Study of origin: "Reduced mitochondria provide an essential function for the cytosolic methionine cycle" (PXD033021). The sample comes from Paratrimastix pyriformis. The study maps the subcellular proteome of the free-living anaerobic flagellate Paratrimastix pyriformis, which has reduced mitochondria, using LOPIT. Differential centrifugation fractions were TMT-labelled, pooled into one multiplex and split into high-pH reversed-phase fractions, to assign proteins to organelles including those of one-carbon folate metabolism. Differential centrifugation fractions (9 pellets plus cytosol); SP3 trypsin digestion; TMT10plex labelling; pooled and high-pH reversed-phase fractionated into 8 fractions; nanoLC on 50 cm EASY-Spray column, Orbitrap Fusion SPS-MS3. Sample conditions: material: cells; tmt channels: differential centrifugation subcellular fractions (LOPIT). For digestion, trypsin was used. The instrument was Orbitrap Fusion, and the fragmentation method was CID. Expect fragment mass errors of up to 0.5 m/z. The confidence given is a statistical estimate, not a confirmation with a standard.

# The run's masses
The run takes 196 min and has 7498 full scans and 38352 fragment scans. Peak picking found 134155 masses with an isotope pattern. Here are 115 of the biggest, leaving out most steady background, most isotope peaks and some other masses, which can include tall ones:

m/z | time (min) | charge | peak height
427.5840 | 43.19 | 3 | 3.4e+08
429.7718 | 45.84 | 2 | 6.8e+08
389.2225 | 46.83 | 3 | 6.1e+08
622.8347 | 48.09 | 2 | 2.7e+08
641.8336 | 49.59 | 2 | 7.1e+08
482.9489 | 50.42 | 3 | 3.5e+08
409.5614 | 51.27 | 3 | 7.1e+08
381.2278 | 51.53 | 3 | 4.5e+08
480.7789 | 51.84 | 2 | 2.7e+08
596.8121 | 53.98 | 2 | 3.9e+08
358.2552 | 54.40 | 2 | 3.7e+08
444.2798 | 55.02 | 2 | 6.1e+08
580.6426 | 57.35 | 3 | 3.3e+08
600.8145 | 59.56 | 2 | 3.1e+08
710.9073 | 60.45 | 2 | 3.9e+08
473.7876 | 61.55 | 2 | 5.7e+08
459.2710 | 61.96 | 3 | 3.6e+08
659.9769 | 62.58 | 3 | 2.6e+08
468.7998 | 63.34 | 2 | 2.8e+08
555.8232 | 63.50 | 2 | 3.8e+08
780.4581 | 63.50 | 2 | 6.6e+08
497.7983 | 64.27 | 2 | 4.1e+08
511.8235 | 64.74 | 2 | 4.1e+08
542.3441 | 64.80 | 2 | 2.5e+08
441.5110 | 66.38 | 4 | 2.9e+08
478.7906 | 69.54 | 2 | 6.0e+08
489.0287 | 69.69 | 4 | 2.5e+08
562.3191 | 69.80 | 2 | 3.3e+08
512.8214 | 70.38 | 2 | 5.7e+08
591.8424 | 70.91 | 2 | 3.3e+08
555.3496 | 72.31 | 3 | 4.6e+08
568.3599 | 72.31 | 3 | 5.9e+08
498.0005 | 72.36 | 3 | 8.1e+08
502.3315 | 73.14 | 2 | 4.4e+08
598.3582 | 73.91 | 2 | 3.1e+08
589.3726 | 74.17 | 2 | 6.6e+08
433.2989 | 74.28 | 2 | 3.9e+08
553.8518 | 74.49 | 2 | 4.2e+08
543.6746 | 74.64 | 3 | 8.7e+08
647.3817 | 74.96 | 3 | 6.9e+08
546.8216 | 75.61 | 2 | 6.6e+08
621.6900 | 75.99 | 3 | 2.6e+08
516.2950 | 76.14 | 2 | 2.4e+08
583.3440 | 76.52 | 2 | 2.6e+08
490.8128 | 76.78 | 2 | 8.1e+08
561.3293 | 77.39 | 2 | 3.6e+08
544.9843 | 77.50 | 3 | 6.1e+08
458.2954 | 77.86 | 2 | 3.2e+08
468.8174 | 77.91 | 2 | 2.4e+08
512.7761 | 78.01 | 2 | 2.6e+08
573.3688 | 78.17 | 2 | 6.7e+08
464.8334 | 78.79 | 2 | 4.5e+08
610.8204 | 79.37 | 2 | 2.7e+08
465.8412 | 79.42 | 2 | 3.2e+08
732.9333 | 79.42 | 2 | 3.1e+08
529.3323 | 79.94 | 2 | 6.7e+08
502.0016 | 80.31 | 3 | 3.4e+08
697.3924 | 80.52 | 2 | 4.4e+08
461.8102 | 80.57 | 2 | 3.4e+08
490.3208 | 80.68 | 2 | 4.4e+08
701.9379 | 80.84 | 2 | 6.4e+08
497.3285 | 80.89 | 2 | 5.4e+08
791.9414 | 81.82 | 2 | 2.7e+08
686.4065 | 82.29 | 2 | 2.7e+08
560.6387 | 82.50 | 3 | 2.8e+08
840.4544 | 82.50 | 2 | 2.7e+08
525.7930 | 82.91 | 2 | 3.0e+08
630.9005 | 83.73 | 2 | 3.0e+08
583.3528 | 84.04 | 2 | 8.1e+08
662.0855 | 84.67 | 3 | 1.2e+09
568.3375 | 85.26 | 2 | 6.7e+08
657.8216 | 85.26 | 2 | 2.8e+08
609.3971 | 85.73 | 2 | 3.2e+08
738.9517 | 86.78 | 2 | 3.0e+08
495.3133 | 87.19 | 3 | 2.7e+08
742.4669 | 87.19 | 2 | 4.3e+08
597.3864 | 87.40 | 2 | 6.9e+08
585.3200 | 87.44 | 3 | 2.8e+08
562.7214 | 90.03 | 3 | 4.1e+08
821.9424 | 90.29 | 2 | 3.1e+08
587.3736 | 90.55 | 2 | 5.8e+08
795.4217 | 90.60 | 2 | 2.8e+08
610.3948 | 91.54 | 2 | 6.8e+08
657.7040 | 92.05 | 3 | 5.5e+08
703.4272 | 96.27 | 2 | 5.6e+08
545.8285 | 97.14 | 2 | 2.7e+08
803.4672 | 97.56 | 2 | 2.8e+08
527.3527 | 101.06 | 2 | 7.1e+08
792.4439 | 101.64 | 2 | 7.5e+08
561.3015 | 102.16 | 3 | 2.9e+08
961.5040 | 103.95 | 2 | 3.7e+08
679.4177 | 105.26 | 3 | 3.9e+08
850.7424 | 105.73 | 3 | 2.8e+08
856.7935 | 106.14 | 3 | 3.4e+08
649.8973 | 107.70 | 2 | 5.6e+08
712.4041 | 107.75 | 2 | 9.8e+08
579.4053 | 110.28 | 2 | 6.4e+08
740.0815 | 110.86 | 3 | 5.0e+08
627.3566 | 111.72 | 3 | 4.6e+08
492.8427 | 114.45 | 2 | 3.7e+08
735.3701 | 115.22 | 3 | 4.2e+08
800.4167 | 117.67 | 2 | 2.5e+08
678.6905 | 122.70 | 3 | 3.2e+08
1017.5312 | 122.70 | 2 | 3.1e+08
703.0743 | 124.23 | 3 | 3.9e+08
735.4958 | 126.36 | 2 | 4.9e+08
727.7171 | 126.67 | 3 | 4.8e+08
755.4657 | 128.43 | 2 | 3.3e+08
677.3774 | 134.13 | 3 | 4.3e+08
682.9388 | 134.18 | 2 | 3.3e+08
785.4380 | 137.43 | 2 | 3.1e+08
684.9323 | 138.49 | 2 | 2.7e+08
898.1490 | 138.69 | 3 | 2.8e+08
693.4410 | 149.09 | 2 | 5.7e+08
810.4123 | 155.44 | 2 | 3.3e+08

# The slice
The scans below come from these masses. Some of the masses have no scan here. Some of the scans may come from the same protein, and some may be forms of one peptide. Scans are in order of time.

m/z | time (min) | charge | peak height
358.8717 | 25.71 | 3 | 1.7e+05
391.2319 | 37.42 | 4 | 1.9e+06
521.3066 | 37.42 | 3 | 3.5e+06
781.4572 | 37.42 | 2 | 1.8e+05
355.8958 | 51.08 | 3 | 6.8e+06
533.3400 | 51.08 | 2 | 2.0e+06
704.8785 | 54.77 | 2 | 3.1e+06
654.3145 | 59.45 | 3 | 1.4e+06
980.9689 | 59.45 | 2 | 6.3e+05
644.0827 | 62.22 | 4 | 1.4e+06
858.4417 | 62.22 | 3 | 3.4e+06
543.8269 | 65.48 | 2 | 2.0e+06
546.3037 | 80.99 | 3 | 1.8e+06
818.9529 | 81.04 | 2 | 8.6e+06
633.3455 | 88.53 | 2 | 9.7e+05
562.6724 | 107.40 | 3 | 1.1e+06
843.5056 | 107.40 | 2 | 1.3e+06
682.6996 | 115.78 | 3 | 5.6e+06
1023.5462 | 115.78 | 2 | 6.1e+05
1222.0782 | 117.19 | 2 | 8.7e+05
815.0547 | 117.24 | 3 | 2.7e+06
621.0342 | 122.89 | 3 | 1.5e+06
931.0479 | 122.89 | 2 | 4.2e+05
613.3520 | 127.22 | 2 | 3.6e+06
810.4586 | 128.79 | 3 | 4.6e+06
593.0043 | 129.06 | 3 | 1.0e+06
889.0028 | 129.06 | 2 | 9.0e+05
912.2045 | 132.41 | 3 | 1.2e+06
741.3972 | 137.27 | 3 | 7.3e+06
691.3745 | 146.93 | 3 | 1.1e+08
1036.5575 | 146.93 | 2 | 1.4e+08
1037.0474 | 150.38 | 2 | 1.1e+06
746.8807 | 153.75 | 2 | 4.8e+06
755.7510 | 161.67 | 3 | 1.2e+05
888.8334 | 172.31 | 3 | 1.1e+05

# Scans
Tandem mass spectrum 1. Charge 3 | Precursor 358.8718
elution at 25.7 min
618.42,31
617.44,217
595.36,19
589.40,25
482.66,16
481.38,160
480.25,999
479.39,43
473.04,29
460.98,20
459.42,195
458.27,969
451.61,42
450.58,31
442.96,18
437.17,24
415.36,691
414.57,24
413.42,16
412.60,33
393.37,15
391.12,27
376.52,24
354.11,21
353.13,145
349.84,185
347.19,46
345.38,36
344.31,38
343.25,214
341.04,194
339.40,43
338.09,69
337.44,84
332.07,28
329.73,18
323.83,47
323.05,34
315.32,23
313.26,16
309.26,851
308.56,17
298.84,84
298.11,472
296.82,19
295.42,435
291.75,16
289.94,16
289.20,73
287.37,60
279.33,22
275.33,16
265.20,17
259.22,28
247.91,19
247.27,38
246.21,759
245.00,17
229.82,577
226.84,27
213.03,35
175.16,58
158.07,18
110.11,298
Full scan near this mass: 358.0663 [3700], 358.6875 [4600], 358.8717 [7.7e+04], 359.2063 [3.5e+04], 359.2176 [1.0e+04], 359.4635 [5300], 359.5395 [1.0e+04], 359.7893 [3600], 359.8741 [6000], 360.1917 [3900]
Likeliest peptide: (+229.16)-IHHPDAR, probability 70% / anything else, probability 30%
Annotation: 480.25: b2; 458.27: y4; 309.26: b3(2+); 246.21: y2; 415.36: b5(2+); 229.82: y4(2+); 298.11: y5(2+); 110.11: Imm-H; 617.44: b3; 343.25: b1; 459.42: y4 isotope; 481.38: b2 isotope; 353.13: precursor-H2O(3+); 175.16: y1; 618.42: b3 isotope; 589.40: a3; 315.32: a1; 595.36: y5

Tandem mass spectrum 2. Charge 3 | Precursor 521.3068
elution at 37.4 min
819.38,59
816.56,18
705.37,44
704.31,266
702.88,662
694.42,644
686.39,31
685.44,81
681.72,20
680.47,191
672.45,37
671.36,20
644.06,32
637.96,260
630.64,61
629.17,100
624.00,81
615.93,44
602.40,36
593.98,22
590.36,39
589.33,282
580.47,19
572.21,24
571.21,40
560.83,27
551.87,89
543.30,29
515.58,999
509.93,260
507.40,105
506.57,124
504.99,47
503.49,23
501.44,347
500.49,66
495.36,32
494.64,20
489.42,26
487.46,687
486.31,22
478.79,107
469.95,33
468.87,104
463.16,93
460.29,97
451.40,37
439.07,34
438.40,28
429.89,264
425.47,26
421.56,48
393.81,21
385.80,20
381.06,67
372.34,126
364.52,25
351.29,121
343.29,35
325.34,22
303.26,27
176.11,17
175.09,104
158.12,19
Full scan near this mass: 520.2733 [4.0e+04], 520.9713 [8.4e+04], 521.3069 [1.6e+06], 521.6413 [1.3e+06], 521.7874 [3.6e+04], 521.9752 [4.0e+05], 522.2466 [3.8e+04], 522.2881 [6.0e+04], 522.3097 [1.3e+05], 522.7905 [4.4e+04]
Likeliest peptide: (+229.16)-K(+229.16)RDDETALR, probability 95%
Annotation: 515.58: precursor-H2O(3+); 487.46: b4(2+); 694.42: b8(2+); 589.33: y5; 704.31: y6; 429.89: b3(2+); 637.96: b7(2+); 372.34: b2(2+); 175.09: y1; 460.29: y4; 551.87: b5(2+); 685.44: b8-H2O(2+); 819.38: y7; 705.37: y6 isotope; 590.36: y5 isotope; 602.40: b6(2+)

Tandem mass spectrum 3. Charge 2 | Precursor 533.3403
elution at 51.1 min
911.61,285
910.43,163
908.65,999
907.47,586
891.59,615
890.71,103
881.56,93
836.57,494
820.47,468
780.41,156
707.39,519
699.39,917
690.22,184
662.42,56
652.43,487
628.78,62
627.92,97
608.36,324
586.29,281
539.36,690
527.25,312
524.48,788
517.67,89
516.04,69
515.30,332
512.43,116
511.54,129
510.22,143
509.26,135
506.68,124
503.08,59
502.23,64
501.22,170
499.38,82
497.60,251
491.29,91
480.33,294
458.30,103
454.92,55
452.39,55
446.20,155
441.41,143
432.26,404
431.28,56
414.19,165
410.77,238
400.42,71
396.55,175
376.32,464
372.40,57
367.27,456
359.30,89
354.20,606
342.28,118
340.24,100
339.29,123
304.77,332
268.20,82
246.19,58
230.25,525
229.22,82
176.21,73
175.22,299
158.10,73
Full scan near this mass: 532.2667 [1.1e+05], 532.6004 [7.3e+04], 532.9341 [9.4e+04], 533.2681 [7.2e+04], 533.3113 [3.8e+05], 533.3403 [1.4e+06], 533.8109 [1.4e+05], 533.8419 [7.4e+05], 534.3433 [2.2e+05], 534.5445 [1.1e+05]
Likeliest peptide: (+229.16)-HLQVLAR, probability 99%
Annotation: 699.39: y6; 524.48: precursor-H2O(2+); 891.59: b6; 354.20: b4(2+); 707.39: b4; 820.47: b5; 367.27: b1; 608.36: b3; 175.22: y1; 480.33: b2; 586.29: y5; 410.77: b5(2+); 339.29: a1; 458.30: y4; 359.30: y3; 158.10: y1-NH3; 246.19: y2; 452.39: a2

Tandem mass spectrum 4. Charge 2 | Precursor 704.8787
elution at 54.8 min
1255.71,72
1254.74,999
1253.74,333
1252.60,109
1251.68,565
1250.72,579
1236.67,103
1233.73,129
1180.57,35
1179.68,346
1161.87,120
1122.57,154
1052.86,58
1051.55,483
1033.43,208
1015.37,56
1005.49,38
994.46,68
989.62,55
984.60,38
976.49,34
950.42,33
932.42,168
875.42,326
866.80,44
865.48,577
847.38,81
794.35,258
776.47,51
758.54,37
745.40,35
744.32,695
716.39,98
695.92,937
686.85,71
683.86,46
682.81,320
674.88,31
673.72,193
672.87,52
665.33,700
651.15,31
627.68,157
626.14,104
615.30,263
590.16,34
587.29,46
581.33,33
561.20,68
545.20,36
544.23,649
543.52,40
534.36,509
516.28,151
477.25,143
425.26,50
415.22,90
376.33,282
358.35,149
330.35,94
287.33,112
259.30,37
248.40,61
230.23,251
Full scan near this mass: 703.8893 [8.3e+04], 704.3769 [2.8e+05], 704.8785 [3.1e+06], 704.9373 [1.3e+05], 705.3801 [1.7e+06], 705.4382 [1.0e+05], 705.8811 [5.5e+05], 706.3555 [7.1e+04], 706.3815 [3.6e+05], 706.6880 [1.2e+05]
Likeliest peptide: (+229.16)-GAGEAEMGTK(+229.16), probability 99%
Annotation: 695.92: precursor-H2O(2+); 665.33: y4; 744.32: b6; 544.23: b4; 865.48: y6; 534.36: y3; 1051.55: y8; 875.42: b7; 376.33: y1; 615.30: b5; 794.35: y5; 1033.43: b9; 932.42: b8; 1122.57: y9; 516.28: a4 or y3-H2O; 358.35: b2 or y1-H2O; 477.25: y2; 287.33: b1; 716.39: a6; 330.35: a2; 415.22: b3; 847.38: a7 or y6-H2O; 994.46: y7; 1015.37: b9-H2O; 776.47: y5-H2O; 587.29: a5; 1005.49: a9; 259.30: a1; 545.20: b4 isotope; 745.40: b6 isotope; 976.49: y7-H2O

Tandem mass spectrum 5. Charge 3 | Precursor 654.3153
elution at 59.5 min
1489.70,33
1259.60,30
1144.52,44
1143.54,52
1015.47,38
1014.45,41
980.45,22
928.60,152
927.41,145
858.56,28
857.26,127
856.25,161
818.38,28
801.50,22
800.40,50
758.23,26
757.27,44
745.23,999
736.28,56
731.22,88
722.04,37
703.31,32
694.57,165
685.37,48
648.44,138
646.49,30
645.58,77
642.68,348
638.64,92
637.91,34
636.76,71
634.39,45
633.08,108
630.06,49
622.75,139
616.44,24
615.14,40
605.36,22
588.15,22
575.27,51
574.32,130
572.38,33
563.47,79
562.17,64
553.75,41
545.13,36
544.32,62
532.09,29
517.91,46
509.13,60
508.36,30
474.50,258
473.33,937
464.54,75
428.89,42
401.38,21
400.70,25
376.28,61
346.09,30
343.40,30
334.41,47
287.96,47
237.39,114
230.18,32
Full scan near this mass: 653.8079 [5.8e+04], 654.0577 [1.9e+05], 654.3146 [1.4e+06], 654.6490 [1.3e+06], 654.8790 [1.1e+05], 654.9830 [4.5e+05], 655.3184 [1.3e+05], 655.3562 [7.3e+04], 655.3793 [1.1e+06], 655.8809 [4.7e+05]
Likeliest peptide: (+42.01)-ADREENVASEDETPK(+229.16), probability 99%
Annotation: 745.23: b13(2+); 473.33: y2; 474.50: y2 isotope; 694.57: b12(2+); 856.25: b7; 927.41: b8; 648.44: precursor-H2O(3+); 574.32: y3; 237.39: y2(2+); 544.32: y8-H2O(2+); 376.28: y1; 1143.54: b10; 575.27: y3 isotope; 800.40: y5-H2O; 517.91: y7(2+); 1144.52: b10 isotope; 757.27: b6; 428.89: b7(2+); 1014.45: b9; 703.31: y4; 818.38: y5; 758.23: b6 isotope

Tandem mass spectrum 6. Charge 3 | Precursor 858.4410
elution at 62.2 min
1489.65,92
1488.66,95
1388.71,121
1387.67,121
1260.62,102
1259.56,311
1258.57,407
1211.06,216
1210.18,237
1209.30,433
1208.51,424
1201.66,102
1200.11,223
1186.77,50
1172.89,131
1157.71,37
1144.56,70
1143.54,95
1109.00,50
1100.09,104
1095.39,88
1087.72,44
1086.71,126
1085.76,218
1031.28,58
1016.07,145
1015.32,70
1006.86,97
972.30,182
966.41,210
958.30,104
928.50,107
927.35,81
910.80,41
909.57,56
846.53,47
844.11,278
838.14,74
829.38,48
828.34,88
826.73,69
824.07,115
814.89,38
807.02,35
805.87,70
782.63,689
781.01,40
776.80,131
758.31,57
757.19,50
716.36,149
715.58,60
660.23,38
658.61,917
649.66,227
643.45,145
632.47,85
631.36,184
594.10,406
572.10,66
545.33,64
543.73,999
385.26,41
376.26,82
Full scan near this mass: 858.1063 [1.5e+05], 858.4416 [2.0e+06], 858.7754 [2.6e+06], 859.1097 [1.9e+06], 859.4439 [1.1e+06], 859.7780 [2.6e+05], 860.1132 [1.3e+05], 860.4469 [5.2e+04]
Compared with scan 5, the neutral mass is about 612.38 Da heavier. Recurring here: scan 5's b6, b8, b10 and y1. Moved by the same mass, divided by the ion's charge: scan 5's y2 to 1085.76 (y6 here), y3 to 1186.77 (y7 here), y7(2+) to 824.07 (y11(2+) here).
Likeliest peptide: (+42.01)-ADREENVASEDETPK(+229.16)SPAK(+229.16), probability 99%
Annotation: 543.73: y6(2+) or y11-H2O(3+); 658.61: y8(2+); 782.63: y17(3+); 1258.57: b11; 594.10: y7(2+); 1259.56: b11 isotope; 1085.76: y6; 966.41: y14(2+); 631.36: y4; 972.30: b15(2+); 716.36: y9(2+); 643.45: b5; 1086.71: y6 isotope; 1388.71: b12 isotope; 1387.67: b12; 824.07: y11(2+); 1488.66: b13; 1143.54: b10; 1489.65: b13 isotope; 1095.39: y16(2+); 828.34: a7; 632.47: y4 isotope; 376.26: y1; 927.35: b8; 1144.56: b10 isotope; 1186.77: y7; 757.19: b6; 385.26: b3

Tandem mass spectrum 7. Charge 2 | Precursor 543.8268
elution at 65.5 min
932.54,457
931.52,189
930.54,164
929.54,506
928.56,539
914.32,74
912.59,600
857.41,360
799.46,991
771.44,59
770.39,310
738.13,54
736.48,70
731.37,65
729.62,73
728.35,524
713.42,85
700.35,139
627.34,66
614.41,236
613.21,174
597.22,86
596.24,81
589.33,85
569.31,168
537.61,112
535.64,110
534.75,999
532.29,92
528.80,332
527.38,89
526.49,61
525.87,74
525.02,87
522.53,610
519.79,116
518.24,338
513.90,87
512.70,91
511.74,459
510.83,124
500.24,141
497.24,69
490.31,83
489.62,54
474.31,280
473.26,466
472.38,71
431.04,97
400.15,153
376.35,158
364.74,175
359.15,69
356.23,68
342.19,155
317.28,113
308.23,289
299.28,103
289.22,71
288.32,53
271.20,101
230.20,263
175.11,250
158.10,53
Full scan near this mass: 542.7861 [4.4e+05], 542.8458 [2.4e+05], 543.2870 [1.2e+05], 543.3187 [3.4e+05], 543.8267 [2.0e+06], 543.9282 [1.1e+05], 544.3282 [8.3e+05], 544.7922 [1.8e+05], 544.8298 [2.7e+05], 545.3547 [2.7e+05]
Likeliest peptide: (+229.16)-SGGSPLALR, probability 99%
Annotation: 534.75: precursor-H2O(2+); 799.46: b7; 912.59: b8; 728.35: b6; 518.24: b4; 770.39: y8; 175.11: y1; 569.31: y5; 342.19: y3-NH3; 500.24: b4-H2O; 700.35: a6; 317.28: b1; 271.20: y2-NH3; 597.22: b5-H2O; 713.42: y7; 289.22: a1; 472.38: y4; 359.15: y3; 356.23: b2-H2O; 158.10: y1-NH3; 288.32: y2

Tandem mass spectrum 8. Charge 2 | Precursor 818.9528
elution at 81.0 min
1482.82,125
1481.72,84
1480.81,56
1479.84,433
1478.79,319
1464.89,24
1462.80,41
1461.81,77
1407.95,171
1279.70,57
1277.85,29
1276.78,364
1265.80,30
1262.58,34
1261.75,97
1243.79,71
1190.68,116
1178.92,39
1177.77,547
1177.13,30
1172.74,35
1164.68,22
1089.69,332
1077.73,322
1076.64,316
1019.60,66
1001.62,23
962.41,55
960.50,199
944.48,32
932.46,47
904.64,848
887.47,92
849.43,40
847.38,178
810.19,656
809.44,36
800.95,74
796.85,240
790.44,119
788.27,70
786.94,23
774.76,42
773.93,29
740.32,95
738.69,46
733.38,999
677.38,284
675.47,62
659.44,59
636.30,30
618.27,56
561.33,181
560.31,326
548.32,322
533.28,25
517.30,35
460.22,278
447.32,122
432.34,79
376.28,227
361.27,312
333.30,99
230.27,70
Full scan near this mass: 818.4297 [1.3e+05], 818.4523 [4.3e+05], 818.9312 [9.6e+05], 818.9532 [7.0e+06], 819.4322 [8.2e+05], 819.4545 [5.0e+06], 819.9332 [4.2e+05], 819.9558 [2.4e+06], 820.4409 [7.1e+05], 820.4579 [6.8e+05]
Likeliest peptide: (+229.16)-MVTGDNIETAK(+229.16), probability 99%
Annotation: 733.38: b5; 904.64: y6; 810.19: precursor-H2O(2+); 1177.77: y9; 1276.78: y10; 1089.69: b8; 548.32: y3; 1076.64: y8; 361.27: b1; 677.38: y4; 460.22: b2; 376.28: y1; 960.50: b7; 847.38: b6; 447.32: y2; 790.44: y5; 1190.68: b9; 333.30: a1; 1261.75: b10; 887.47: y6-NH3; 432.34: a2; 1243.79: b10-H2O; 1019.60: y7; 659.44: y4-H2O; 618.27: b4; 932.46: a7; 1178.92: y9 isotope; 1172.74: b9-H2O; 1262.58: b10 isotope; 1277.85: y10 isotope; 533.28: a3; 1001.62: y7-H2O

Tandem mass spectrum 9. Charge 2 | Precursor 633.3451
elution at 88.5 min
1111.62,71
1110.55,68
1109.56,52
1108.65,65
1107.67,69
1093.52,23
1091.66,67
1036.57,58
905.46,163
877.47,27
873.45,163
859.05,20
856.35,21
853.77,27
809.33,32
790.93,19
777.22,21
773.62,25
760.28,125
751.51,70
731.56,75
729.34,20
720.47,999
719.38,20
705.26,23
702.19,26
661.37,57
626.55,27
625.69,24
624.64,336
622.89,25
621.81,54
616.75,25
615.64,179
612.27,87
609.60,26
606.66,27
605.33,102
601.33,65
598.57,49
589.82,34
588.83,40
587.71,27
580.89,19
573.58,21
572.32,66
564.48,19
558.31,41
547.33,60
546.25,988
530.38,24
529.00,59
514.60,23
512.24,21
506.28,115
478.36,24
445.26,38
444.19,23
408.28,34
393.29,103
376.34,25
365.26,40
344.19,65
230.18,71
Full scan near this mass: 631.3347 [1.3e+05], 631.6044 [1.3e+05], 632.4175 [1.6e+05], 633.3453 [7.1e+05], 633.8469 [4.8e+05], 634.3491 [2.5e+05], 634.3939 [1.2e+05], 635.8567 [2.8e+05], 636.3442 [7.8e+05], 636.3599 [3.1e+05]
Likeliest peptide: (+229.16)-YIVDGQWR, probability 99%
Annotation: 720.47: b4; 546.25: y4; 624.64: precursor-H2O(2+); 873.45: y7; 905.46: b6; 760.28: y6; 506.28: b2; 393.29: b1; 605.33: b3; 1091.66: b7; 344.19: y2-NH3; 547.33: y4 isotope; 661.37: y5; 365.26: a1; 877.47: a6; 478.36: a2

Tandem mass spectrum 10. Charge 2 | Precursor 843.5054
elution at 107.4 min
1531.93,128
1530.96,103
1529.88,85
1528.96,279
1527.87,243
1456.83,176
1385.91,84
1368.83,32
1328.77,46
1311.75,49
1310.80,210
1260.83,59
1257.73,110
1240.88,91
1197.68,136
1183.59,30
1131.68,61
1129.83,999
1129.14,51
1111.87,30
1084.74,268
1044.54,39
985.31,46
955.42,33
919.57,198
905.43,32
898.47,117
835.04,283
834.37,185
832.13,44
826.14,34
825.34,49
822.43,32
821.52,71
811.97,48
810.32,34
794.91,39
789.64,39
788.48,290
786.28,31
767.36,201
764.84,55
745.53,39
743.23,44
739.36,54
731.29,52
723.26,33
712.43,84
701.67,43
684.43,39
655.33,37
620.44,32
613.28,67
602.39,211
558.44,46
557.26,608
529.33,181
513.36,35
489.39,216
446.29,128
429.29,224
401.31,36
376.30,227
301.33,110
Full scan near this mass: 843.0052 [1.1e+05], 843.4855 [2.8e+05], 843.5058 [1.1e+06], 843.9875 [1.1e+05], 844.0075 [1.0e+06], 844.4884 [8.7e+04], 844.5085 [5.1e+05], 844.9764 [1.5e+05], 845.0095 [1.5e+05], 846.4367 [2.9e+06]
Likeliest peptide: (+229.16)-AQQPIMGEILK(+229.16), probability 99%
Annotation: 1129.83: y8; 557.26: b3; 788.48: y5; 376.30: y1; 429.29: b2; 489.39: y2; 602.39: y3; 1310.80: b10; 767.36: b5; 919.57: y6; 834.37: precursor-H2O(2+); 529.33: a3; 1197.68: b9; 898.47: b6; 1257.73: y9; 301.33: b1; 1385.91: y10; 1311.75: b10 isotope; 558.44: b3 isotope; 789.64: y5 isotope; 684.43: y10-H2O(2+); 401.31: a2; 955.42: b7; 1368.83: y10-NH3; 620.44: y9-H2O(2+)

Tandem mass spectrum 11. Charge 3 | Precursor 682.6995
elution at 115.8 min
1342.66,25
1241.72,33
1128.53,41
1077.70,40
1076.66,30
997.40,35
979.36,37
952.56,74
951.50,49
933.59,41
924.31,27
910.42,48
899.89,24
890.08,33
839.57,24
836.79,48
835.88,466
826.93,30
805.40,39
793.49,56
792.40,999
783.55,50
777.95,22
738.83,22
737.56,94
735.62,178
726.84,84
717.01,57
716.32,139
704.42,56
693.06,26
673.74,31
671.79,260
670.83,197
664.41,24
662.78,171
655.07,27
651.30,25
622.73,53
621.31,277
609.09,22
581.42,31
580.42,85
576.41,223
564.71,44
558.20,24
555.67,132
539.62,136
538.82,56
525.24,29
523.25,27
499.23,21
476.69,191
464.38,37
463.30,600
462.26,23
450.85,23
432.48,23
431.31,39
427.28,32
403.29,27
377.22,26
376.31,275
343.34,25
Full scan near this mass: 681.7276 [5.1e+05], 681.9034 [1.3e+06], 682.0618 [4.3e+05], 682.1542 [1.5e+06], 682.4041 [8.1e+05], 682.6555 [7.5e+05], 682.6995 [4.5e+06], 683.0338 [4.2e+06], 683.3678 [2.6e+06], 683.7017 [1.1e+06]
Likeliest peptide: (+229.16)-YSEETASMLTQLSK(+229.16), probability 99%
Annotation: 792.40: b12(2+); 463.30: y2; 835.88: b13(2+); 621.31: b9(2+); 376.31: y1; 671.79: b10(2+); 576.41: y3; 735.62: b11(2+); 662.78: b10-H2O(2+); 555.67: b8-H2O(2+); 726.84: b11-H2O(2+); 704.42: y4; 910.42: b6; 1128.53: b8; 805.40: y5; 464.38: y2 isotope; 997.40: b7; 1241.72: b9; 525.24: y7(2+); 655.07: y10(2+); 377.22: y1 isotope; 1342.66: b10; 839.57: b5; 462.26: b2-H2O; 499.23: b7(2+)

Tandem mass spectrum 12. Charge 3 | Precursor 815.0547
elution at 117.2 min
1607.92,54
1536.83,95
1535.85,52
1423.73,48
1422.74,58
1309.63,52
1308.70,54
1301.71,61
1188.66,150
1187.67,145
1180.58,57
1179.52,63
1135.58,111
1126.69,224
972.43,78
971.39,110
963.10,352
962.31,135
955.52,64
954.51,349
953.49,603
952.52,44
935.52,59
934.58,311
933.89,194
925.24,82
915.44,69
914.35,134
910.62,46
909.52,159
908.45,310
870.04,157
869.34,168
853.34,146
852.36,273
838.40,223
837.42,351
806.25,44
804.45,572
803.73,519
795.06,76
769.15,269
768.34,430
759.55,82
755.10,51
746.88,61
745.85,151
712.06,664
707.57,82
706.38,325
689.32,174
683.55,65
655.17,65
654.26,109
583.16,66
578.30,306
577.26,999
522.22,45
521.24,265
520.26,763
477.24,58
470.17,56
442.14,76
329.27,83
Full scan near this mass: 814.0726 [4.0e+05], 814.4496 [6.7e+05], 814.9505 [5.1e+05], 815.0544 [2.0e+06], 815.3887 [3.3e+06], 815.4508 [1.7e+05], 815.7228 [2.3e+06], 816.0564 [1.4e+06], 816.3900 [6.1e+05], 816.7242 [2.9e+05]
Likeliest peptide: (+229.16)-EC(+57.02)GIYTPEEGGLAMEGPTFR, probability 99%
Annotation: 577.26: y5; 520.26: y4; 712.06: b11(2+); 953.49: b6; 803.73: b13(2+); 768.34: b12(2+); 963.10: y18(2+); 837.42: y7; 954.51: b6 isotope; 706.38: y6; 934.58: y17(2+); 908.45: y8; 578.30: y5 isotope; 852.36: b5; 521.24: y4 isotope; 838.40: y7 isotope; 933.89: b15(2+); 689.32: b4; 869.34: b14(2+) or y16-NH3(2+); 909.52: y8 isotope; 745.85: y14(2+); 853.34: b5 isotope; 962.31: b16(2+); 1135.58: y11; 759.55: b12-H2O(2+); 707.57: y6 isotope; 795.06: b13-H2O(2+); 683.55: b10(2+); 1179.52: b8; 1422.74: b11; 477.24: b6(2+); 1180.58: b8 isotope; 1308.70: b9; 1535.85: b12; 1309.63: b9 isotope; 1423.73: b11 isotope

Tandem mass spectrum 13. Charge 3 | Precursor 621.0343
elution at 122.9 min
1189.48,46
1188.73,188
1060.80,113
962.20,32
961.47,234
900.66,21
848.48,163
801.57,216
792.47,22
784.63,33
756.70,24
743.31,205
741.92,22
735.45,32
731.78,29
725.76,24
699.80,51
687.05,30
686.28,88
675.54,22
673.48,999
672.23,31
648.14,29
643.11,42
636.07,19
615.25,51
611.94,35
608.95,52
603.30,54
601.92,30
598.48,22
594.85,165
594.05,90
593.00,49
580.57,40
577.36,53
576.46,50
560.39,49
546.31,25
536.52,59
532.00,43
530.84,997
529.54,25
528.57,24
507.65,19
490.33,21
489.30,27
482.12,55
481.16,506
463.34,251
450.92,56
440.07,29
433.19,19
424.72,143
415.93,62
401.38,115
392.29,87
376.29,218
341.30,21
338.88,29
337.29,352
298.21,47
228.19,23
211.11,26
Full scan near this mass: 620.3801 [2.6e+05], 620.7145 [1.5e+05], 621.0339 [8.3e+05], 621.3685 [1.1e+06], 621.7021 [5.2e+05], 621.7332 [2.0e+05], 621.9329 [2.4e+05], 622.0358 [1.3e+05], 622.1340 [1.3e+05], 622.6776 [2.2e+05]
Likeliest peptide: (+229.16)-TGMESLLVQPISK(+229.16), probability 99%
Annotation: 673.48: y4; 530.84: b8(2+); 481.16: b7(2+); 337.29: y4(2+); 463.34: y2; 961.47: b7; 376.29: y1; 801.57: y5; 743.31: b12(2+); 1188.73: b9; 594.85: b9(2+); 848.48: b6; 424.72: b6(2+); 401.38: y5(2+); 1060.80: b8; 450.92: y6(2+); 576.46: y3; 735.45: b5; 900.66: y6

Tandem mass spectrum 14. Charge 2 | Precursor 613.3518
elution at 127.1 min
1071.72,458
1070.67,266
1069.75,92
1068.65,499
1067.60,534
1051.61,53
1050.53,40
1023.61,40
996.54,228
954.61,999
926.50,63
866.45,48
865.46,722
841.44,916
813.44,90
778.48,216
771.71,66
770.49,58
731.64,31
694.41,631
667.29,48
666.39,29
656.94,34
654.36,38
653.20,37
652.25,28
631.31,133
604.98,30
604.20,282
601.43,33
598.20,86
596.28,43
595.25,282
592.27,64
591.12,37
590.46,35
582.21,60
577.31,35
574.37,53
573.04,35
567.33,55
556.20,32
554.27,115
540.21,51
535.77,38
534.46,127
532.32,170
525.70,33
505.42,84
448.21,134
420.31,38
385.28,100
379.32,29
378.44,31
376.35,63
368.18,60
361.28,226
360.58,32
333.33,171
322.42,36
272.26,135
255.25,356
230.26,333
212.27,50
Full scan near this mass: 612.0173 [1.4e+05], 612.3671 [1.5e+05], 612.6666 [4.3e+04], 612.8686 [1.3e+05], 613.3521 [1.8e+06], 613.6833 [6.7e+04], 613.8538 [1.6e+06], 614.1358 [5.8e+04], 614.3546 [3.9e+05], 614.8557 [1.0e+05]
Likeliest peptide: (+229.16)-MSFVFLPR, probability 99%
Annotation: 954.61: b6; 841.44: b5; 865.46: y7; 694.41: b4; 595.25: b3; 604.20: precursor-H2O(2+); 361.28: b1; 778.48: y6; 333.33: a1; 532.32: y4; 272.26: y2; 448.21: b2; 631.31: y5; 385.28: y3; 813.44: a5; 926.50: a6; 368.18: y3-NH3; 567.33: a3; 1051.61: b7; 866.45: y7 isotope; 596.28: b3 isotope; 1023.61: a7; 420.31: a2; 577.31: b3-H2O; 666.39: a4

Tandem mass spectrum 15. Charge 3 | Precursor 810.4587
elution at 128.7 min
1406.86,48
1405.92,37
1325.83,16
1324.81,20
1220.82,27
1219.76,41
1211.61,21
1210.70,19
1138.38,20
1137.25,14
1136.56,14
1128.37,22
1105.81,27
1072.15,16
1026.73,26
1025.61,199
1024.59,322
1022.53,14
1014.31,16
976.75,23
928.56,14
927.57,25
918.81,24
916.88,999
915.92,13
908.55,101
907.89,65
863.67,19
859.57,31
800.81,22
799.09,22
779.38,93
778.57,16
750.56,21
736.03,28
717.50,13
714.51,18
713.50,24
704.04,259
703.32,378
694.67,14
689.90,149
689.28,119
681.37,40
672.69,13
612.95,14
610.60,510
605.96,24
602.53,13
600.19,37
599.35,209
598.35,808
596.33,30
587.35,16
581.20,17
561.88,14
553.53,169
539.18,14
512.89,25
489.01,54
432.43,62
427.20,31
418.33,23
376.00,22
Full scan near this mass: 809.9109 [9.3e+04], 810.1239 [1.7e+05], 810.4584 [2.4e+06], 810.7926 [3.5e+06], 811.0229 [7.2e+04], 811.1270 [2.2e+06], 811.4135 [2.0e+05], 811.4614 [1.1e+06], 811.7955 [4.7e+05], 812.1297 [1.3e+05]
Likeliest peptide: (+229.16)-K(+229.16)YILENWPDVDPNVLR, probability 99%
Annotation: 916.88: b11(2+); 598.35: y5; 610.60: b6(2+); 703.32: b7(2+); 1024.59: y9; 599.35: y5 isotope; 1025.61: y9 isotope; 553.53: b5(2+); 432.43: b3(2+); 489.01: b4(2+); 1219.76: b6; 1405.92: b7; 1220.82: b6 isotope; 1105.81: b5; 927.57: y8; 512.89: y9(2+); 713.50: y6; 605.96: y10(2+); 976.75: b4; 376.00: b2(2+); 1128.37: b15(2+); 750.56: b2; 1324.81: y11; 1325.83: y11 isotope; 928.56: y8 isotope

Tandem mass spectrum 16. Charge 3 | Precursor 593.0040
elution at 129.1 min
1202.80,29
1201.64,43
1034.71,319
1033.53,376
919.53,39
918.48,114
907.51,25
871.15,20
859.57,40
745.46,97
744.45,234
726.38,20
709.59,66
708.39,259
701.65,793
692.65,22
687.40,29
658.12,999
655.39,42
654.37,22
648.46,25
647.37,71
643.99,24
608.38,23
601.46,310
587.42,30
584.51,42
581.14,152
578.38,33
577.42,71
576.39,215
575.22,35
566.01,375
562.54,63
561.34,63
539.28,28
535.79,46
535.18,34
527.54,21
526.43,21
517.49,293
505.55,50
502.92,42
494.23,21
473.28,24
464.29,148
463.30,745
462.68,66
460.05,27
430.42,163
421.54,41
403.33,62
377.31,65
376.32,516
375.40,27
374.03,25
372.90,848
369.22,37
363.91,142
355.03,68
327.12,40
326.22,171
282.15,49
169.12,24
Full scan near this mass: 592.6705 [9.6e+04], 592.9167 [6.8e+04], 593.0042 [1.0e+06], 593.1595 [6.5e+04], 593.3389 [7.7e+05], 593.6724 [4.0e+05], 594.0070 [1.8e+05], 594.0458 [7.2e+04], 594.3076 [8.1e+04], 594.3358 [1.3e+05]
Likeliest peptide: (+229.16)-MAEFPLDPALSK(+229.16), probability 99%
Annotation: 658.12: b10(2+); 372.90: y5(2+); 701.65: b11(2+); 463.30: y2; 376.32: y1; 1033.53: b7; 566.01: b8(2+); 601.46: b9(2+); 517.49: b7(2+); 708.39: b4; 744.45: y5; 576.39: y3; 430.42: y6(2+); 464.29: y2 isotope; 363.91: y5-H2O(2+); 918.48: b6; 745.46: y5 isotope; 647.37: y4; 577.42: y3 isotope; 377.31: y1 isotope; 561.34: b3; 1201.64: b9; 859.57: y6; 919.53: b6 isotope; 1202.80: b9 isotope; 648.46: y4 isotope; 726.38: y5-H2O

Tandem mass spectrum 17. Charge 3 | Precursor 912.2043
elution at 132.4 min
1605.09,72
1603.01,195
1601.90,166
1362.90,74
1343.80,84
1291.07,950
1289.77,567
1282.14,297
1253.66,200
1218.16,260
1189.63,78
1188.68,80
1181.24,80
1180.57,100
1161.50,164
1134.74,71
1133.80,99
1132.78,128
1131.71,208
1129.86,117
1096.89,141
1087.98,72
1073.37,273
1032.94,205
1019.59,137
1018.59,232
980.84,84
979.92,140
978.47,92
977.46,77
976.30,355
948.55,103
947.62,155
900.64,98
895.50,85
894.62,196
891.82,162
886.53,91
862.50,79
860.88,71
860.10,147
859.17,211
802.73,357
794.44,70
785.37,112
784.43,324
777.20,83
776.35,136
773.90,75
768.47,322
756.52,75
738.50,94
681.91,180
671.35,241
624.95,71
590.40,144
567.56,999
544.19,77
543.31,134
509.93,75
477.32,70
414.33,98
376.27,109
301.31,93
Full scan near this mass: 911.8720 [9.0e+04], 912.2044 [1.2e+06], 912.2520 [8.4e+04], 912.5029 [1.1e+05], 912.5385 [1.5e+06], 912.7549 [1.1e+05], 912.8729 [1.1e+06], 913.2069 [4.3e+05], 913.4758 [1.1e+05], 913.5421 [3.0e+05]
Likeliest peptide: (+229.16)-ALEQLYALGALNDK(+229.16)GELTK(+229.16), probability 99%
Annotation: 567.56: y6(2+); 802.73: y11(2+); 976.30: y14(2+); 784.43: b5; 1073.37: b16(2+); 1218.16: y18(2+); 671.35: b4; 1018.59: b7; 859.17: y12(2+); 1131.71: b8; 1032.94: y15(2+); 894.62: y13(2+); 1603.01: b13 isotope; 681.91: y8(2+); 1601.90: b13; 1161.50: y17(2+); 947.62: b6; 590.40: y3; 1096.89: y16(2+); 979.92: b14(2+); 1019.59: b7 isotope; 776.35: y5; 543.31: b3; 1132.78: b8 isotope; 1129.86: b17(2+); 785.37: b5 isotope; 376.27: y1; 948.55: b6 isotope; 1180.57: b18(2+); 414.33: b2; 738.50: y9(2+); 301.31: b1; 777.20: y5 isotope; 1188.68: b9; 756.52: a5; 773.90: y10(2+); 1362.90: y8; 624.95: y7(2+); 477.32: y2

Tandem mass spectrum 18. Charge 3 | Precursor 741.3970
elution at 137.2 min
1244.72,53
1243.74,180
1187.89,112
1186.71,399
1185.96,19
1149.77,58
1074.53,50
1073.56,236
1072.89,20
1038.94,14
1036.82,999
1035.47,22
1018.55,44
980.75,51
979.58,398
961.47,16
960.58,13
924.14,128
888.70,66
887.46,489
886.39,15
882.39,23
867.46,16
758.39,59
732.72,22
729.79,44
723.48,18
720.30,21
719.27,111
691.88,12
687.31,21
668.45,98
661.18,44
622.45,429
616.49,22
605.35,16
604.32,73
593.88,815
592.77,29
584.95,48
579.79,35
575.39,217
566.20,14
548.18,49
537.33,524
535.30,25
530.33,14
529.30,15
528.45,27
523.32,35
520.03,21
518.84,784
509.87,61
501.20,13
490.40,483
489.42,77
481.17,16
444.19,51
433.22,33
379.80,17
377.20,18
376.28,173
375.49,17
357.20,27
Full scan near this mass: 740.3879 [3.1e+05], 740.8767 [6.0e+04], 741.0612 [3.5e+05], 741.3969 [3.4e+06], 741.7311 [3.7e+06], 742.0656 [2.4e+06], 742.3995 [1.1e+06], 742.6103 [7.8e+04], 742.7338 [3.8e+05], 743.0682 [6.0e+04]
Likeliest peptide: unidentified

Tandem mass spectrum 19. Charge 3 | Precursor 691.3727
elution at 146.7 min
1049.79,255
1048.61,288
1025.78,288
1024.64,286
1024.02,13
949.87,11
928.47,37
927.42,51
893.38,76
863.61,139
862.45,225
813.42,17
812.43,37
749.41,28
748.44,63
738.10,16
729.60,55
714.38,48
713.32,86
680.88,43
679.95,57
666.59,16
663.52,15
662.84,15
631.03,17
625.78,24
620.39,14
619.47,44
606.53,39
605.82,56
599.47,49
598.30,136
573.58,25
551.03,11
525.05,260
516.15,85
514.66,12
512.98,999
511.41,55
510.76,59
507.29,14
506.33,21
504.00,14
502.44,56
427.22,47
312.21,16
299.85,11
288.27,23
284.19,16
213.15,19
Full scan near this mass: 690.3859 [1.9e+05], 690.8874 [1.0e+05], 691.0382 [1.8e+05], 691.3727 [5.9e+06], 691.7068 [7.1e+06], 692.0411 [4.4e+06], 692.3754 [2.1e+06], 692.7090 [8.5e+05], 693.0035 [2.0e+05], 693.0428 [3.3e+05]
Compared with scan 15, this peptide measures about 357.26 Da lighter. Shared peaks include scan 15's y5, y6, y8, y9, y9(2+) and y10(2+). Shifted by that mass, divided by the ion's charge: that scan's b4 to 619.47 (b3 here), b5 to 748.44 (b4 here), b6 to 862.45 (b5 here), b7 to 1048.61 (b6 here), b7(2+) to 525.05 (b6(2+) here).
Likeliest peptide: (+229.16)-YILENWPDVDPNVLR, probability 99%
Annotation: 512.98: y9(2+); 1048.61: b6; 1024.64: y9; 525.05: b6(2+); 862.45: b5; 863.61: b5 isotope; 598.30: y5; 713.32: y6; 748.44: b4; 605.82: y10(2+); 927.42: y8; 599.47: y5 isotope; 714.38: y6 isotope; 619.47: b3; 812.43: y7; 928.47: y8 isotope; 749.41: b4 isotope; 288.27: y2; 506.33: b2; 813.42: y7 isotope; 620.39: b3 isotope

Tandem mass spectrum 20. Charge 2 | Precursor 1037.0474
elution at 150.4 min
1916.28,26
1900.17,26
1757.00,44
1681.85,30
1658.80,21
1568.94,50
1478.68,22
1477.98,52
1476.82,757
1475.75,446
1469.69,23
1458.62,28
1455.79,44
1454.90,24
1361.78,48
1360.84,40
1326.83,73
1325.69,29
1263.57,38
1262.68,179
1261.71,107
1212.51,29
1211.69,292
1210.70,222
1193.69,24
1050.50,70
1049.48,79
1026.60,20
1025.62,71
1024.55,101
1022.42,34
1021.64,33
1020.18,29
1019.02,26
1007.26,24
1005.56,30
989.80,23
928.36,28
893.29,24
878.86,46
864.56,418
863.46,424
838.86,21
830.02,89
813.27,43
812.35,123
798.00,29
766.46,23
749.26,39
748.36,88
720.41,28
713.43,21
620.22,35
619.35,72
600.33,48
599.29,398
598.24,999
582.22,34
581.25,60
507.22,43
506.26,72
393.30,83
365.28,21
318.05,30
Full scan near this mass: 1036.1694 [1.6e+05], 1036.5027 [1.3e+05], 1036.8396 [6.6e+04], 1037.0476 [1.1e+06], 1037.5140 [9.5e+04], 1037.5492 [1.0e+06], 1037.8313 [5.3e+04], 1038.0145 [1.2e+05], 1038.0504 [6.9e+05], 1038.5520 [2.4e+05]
Against scan 19, this peptide measures about 0.98 Da heavier. Recurring here: scan 19's b2, b3, b4, y5, y6, y7 and y9.
Likeliest peptide: (+229.16)-YILEN(+0.98)WPDVDPNVLR, probability 99%
Annotation: 598.24: y5; 1475.75: b10; 863.46: b5; 599.29: y5 isotope; 1210.70: y10; 812.35: y7; 1261.71: b8; 1024.55: y9; 748.36: b4; 393.30: b1; 1049.48: b6; 619.35: b3; 506.26: b2; 1025.62: y9 isotope; 581.25: y5-NH3; 813.27: y7 isotope; 1360.84: b9; 749.26: b4 isotope; 620.22: b3 isotope; 1021.64: a6; 1325.69: y11; 720.41: a4; 1458.62: b10-NH3; 1193.69: y10-NH3; 713.43: y6; 365.28: a1; 1658.80: a12

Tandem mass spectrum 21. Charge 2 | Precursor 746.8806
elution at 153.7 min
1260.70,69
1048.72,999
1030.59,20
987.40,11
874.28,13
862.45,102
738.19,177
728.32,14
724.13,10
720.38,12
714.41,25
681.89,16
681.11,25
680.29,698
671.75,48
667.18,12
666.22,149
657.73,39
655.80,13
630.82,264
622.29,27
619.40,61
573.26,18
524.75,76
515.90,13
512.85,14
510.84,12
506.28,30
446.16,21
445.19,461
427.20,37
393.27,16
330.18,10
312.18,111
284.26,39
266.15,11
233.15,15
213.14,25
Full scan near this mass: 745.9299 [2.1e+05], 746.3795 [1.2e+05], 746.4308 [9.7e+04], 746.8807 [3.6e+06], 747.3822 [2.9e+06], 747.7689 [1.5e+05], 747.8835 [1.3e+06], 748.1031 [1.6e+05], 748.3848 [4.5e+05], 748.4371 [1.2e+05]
Relative to scan 19, the neutral mass is about 579.35 Da lighter. Shared peaks include scan 19's b2, b3, b5 and b6. Shifted by that mass: scan 19's y7 to 233.15 (y2 here), y9 to 445.19 (y4 here).
Likeliest peptide: (+229.16)-YILENWPDVD, probability 99%
Annotation: 1048.72: b6; 445.19: y4; 738.19: precursor-H2O(2+); 862.45: b5; 1260.70: b8; 619.40: b3; 427.20: y4-H2O; 506.28: b2; 446.16: y4 isotope; 1030.59: b6-H2O; 393.27: b1; 233.15: y2

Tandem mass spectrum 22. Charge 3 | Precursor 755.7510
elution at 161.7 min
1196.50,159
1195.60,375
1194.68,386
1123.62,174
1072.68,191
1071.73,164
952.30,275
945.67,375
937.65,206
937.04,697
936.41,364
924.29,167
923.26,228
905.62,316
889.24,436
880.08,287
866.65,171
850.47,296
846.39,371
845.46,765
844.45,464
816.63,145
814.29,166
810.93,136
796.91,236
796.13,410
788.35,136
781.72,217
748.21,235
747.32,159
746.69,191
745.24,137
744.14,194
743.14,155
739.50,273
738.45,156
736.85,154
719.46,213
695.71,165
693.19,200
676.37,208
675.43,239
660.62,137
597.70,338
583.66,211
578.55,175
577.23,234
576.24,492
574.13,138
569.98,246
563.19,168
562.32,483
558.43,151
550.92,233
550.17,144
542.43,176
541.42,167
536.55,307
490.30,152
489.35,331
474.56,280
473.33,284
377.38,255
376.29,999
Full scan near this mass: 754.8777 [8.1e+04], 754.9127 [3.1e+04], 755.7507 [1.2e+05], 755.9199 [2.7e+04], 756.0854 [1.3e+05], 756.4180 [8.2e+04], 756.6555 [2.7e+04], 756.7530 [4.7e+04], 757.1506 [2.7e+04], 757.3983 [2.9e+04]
Likeliest peptide: (+229.16)-WDSGMVFAAPADLVSLK(+229.16), probability 98%
Annotation: 376.29: y1; 845.46: b14(2+); 576.24: y3; 562.32: b8(2+); 889.24: b15(2+); 796.13: y13(2+) or b13(2+); 1194.68: b9; 945.67: b16(2+); 936.41: b16-H2O(2+); 597.70: b9(2+); 489.35: y2; 905.62: b6; 536.55: y8(2+); 880.08: b15-H2O(2+); 739.50: b12(2+); 377.38: y1 isotope; 675.43: y4 or b4; 577.23: y3 isotope; 1123.62: b8; 1071.73: y8; 558.43: y3-H2O; 788.35: b5-H2O or y5

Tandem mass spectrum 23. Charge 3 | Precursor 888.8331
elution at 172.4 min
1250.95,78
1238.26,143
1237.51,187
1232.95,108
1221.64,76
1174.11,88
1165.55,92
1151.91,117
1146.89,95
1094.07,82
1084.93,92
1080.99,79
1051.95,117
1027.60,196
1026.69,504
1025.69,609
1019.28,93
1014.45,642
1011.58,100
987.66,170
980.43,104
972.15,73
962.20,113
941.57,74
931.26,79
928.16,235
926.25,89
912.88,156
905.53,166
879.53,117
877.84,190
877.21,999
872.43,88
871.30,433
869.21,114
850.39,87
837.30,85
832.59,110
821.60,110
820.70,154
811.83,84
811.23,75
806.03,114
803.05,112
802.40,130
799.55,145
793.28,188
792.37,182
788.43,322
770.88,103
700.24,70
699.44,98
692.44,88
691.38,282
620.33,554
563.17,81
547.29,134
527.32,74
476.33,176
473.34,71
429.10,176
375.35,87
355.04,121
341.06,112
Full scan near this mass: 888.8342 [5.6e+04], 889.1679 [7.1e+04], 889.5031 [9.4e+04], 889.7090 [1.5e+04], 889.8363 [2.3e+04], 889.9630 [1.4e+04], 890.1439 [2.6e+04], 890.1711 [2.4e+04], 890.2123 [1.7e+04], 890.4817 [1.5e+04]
Likeliest peptide: (+229.16)-LIETLLLPVYQC(+57.02)SLTAGSTSLR, probability 99%
Annotation: 877.21: y16(2+); 1025.69: b7; 620.33: y6; 1026.69: b7 isotope; 691.38: y7; 928.16: b14-H2O(2+); 792.37: y8; 476.33: y4; 987.66: b15(2+); 905.53: y9; 820.70: y15(2+); 799.55: b5; 1051.95: b17(2+); 692.44: y7 isotope; 375.35: y3; 837.30: b12(2+)

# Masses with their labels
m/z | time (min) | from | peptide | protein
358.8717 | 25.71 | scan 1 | (+229.16)-IHHPDAR (uncertain) | Uncharacterized protein (A0ABQ8U414), if the peptide is right
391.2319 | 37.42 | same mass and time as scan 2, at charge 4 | (+229.16)-K(+229.16)RDDETALR | Ion-transporting P-type ATPase (A0ABQ8UIY2)
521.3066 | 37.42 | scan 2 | (+229.16)-K(+229.16)RDDETALR | Ion-transporting P-type ATPase (A0ABQ8UIY2)
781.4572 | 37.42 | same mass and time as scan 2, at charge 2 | (+229.16)-K(+229.16)RDDETALR | Ion-transporting P-type ATPase (A0ABQ8UIY2)
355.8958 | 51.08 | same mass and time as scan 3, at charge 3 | (+229.16)-HLQVLAR | Ion-transporting P-type ATPase (A0ABQ8UIY2)
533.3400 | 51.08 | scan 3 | (+229.16)-HLQVLAR | Ion-transporting P-type ATPase (A0ABQ8UIY2)
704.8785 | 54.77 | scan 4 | (+229.16)-GAGEAEMGTK(+229.16) | Uncharacterized protein (A0ABQ8UVE5)
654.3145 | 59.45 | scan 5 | (+42.01)-ADREENVASEDETPK(+229.16) | Histone H1/5 (A0ABQ8UA44)
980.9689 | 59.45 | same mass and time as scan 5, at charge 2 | (+42.01)-ADREENVASEDETPK(+229.16) | Histone H1/5 (A0ABQ8UA44)
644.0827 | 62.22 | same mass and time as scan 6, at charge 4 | (+42.01)-ADREENVASEDETPK(+229.16)SPAK(+229.16) | Histone H1/5 (A0ABQ8UA44)
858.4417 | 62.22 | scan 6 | (+42.01)-ADREENVASEDETPK(+229.16)SPAK(+229.16) | Histone H1/5 (A0ABQ8UA44)
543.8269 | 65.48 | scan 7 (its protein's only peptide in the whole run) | (+229.16)-SGGSPLALR | THH1/TOM1/TOM3 domain-containing protein (A0ABQ8UAQ6) (rests on one peptide)
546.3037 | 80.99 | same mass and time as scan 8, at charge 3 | (+229.16)-MVTGDNIETAK(+229.16) | Ion-transporting P-type ATPase (A0ABQ8UIY2)
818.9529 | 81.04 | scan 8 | (+229.16)-MVTGDNIETAK(+229.16) | Ion-transporting P-type ATPase (A0ABQ8UIY2)
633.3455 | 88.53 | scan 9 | (+229.16)-YIVDGQWR | HECT-type E3 ubiquitin transferase (A0ABQ8UFD8)
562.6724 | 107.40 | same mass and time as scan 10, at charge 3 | (+229.16)-AQQPIMGEILK(+229.16) | Ion-transporting P-type ATPase (A0ABQ8UIY2)
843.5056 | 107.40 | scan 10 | (+229.16)-AQQPIMGEILK(+229.16) | Ion-transporting P-type ATPase (A0ABQ8UIY2)
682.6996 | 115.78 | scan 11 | (+229.16)-YSEETASMLTQLSK(+229.16) | Uncharacterized protein (A0ABQ8UVE5)
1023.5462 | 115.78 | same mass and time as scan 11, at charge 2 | (+229.16)-YSEETASMLTQLSK(+229.16) | Uncharacterized protein (A0ABQ8UVE5)
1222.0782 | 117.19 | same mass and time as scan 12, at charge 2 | (+229.16)-EC(+57.02)GIYTPEEGGLAMEGPTFR | Ion-transporting P-type ATPase (A0ABQ8UIY2)
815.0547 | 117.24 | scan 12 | (+229.16)-EC(+57.02)GIYTPEEGGLAMEGPTFR | Ion-transporting P-type ATPase (A0ABQ8UIY2)
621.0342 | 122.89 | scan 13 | (+229.16)-TGMESLLVQPISK(+229.16) | RNA helicase (A0ABQ8UGY0)
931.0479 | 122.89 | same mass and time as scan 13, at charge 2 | (+229.16)-TGMESLLVQPISK(+229.16) | RNA helicase (A0ABQ8UGY0)
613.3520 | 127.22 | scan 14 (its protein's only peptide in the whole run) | (+229.16)-MSFVFLPR | Protein YIPF (A0ABQ8UQ34) (rests on one peptide)
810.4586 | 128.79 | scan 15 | (+229.16)-K(+229.16)YILENWPDVDPNVLR | Histone H1/5 (A0ABQ8UA44)
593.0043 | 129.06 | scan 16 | (+229.16)-MAEFPLDPALSK(+229.16) | RNA helicase (A0ABQ8UGY0)
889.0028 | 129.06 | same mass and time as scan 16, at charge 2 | (+229.16)-MAEFPLDPALSK(+229.16) | RNA helicase (A0ABQ8UGY0)
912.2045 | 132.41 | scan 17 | (+229.16)-ALEQLYALGALNDK(+229.16)GELTK(+229.16) | RNA helicase (A0ABQ8UGY0)
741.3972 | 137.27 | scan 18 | not assigned | -
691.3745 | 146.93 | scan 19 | (+229.16)-YILENWPDVDPNVLR | Histone H1/5 (A0ABQ8UA44)
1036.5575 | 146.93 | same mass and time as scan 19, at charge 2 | (+229.16)-YILENWPDVDPNVLR | Histone H1/5 (A0ABQ8UA44)
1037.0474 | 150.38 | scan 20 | (+229.16)-YILEN(+0.98)WPDVDPNVLR | Histone H1/5 (A0ABQ8UA44)
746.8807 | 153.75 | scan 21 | (+229.16)-YILENWPDVD | Histone H1/5 (A0ABQ8UA44)
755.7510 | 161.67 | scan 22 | (+229.16)-WDSGMVFAAPADLVSLK(+229.16) | Uncharacterized protein (A0ABQ8U414)
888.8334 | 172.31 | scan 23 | (+229.16)-LIETLLLPVYQC(+57.02)SLTAGSTSLR | HECT-type E3 ubiquitin transferase (A0ABQ8UFD8)

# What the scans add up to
- Scans 2, 3, 8, 10 and 12: 5 peptides of Ion-transporting P-type ATPase (PAPYR_5948, A0ABQ8UIY2). These scans cover residues 452-462, 743-753, 758-777, 790-796 and 1088-1096 of its 1211 residues.
- Scans 4 and 11: 2 peptides of Uncharacterized protein (PAPYR_2958, A0ABQ8UVE5). These scans cover residues 183-196 and 473-482 of its 502 residues.
- Scans 5, 6, 15, 19, 20 and 21: 5 peptides of Histone H1/5 (PAPYR_8707, A0ABQ8UA44). These scans cover residues 2-20 and 79-94 of its 260 residues.
- Scans 9 and 23: 2 peptides of HECT-type E3 ubiquitin transferase (PAPYR_6390, A0ABQ8UFD8). These scans cover residues 285-292 and 1458-1479 of its 3384 residues.
- Scans 13, 16 and 17: 3 peptides of RNA helicase (PAPYR_7523, A0ABQ8UGY0). These scans cover residues 1030-1042, 1118-1136 and 1141-1152 of its 1371 residues.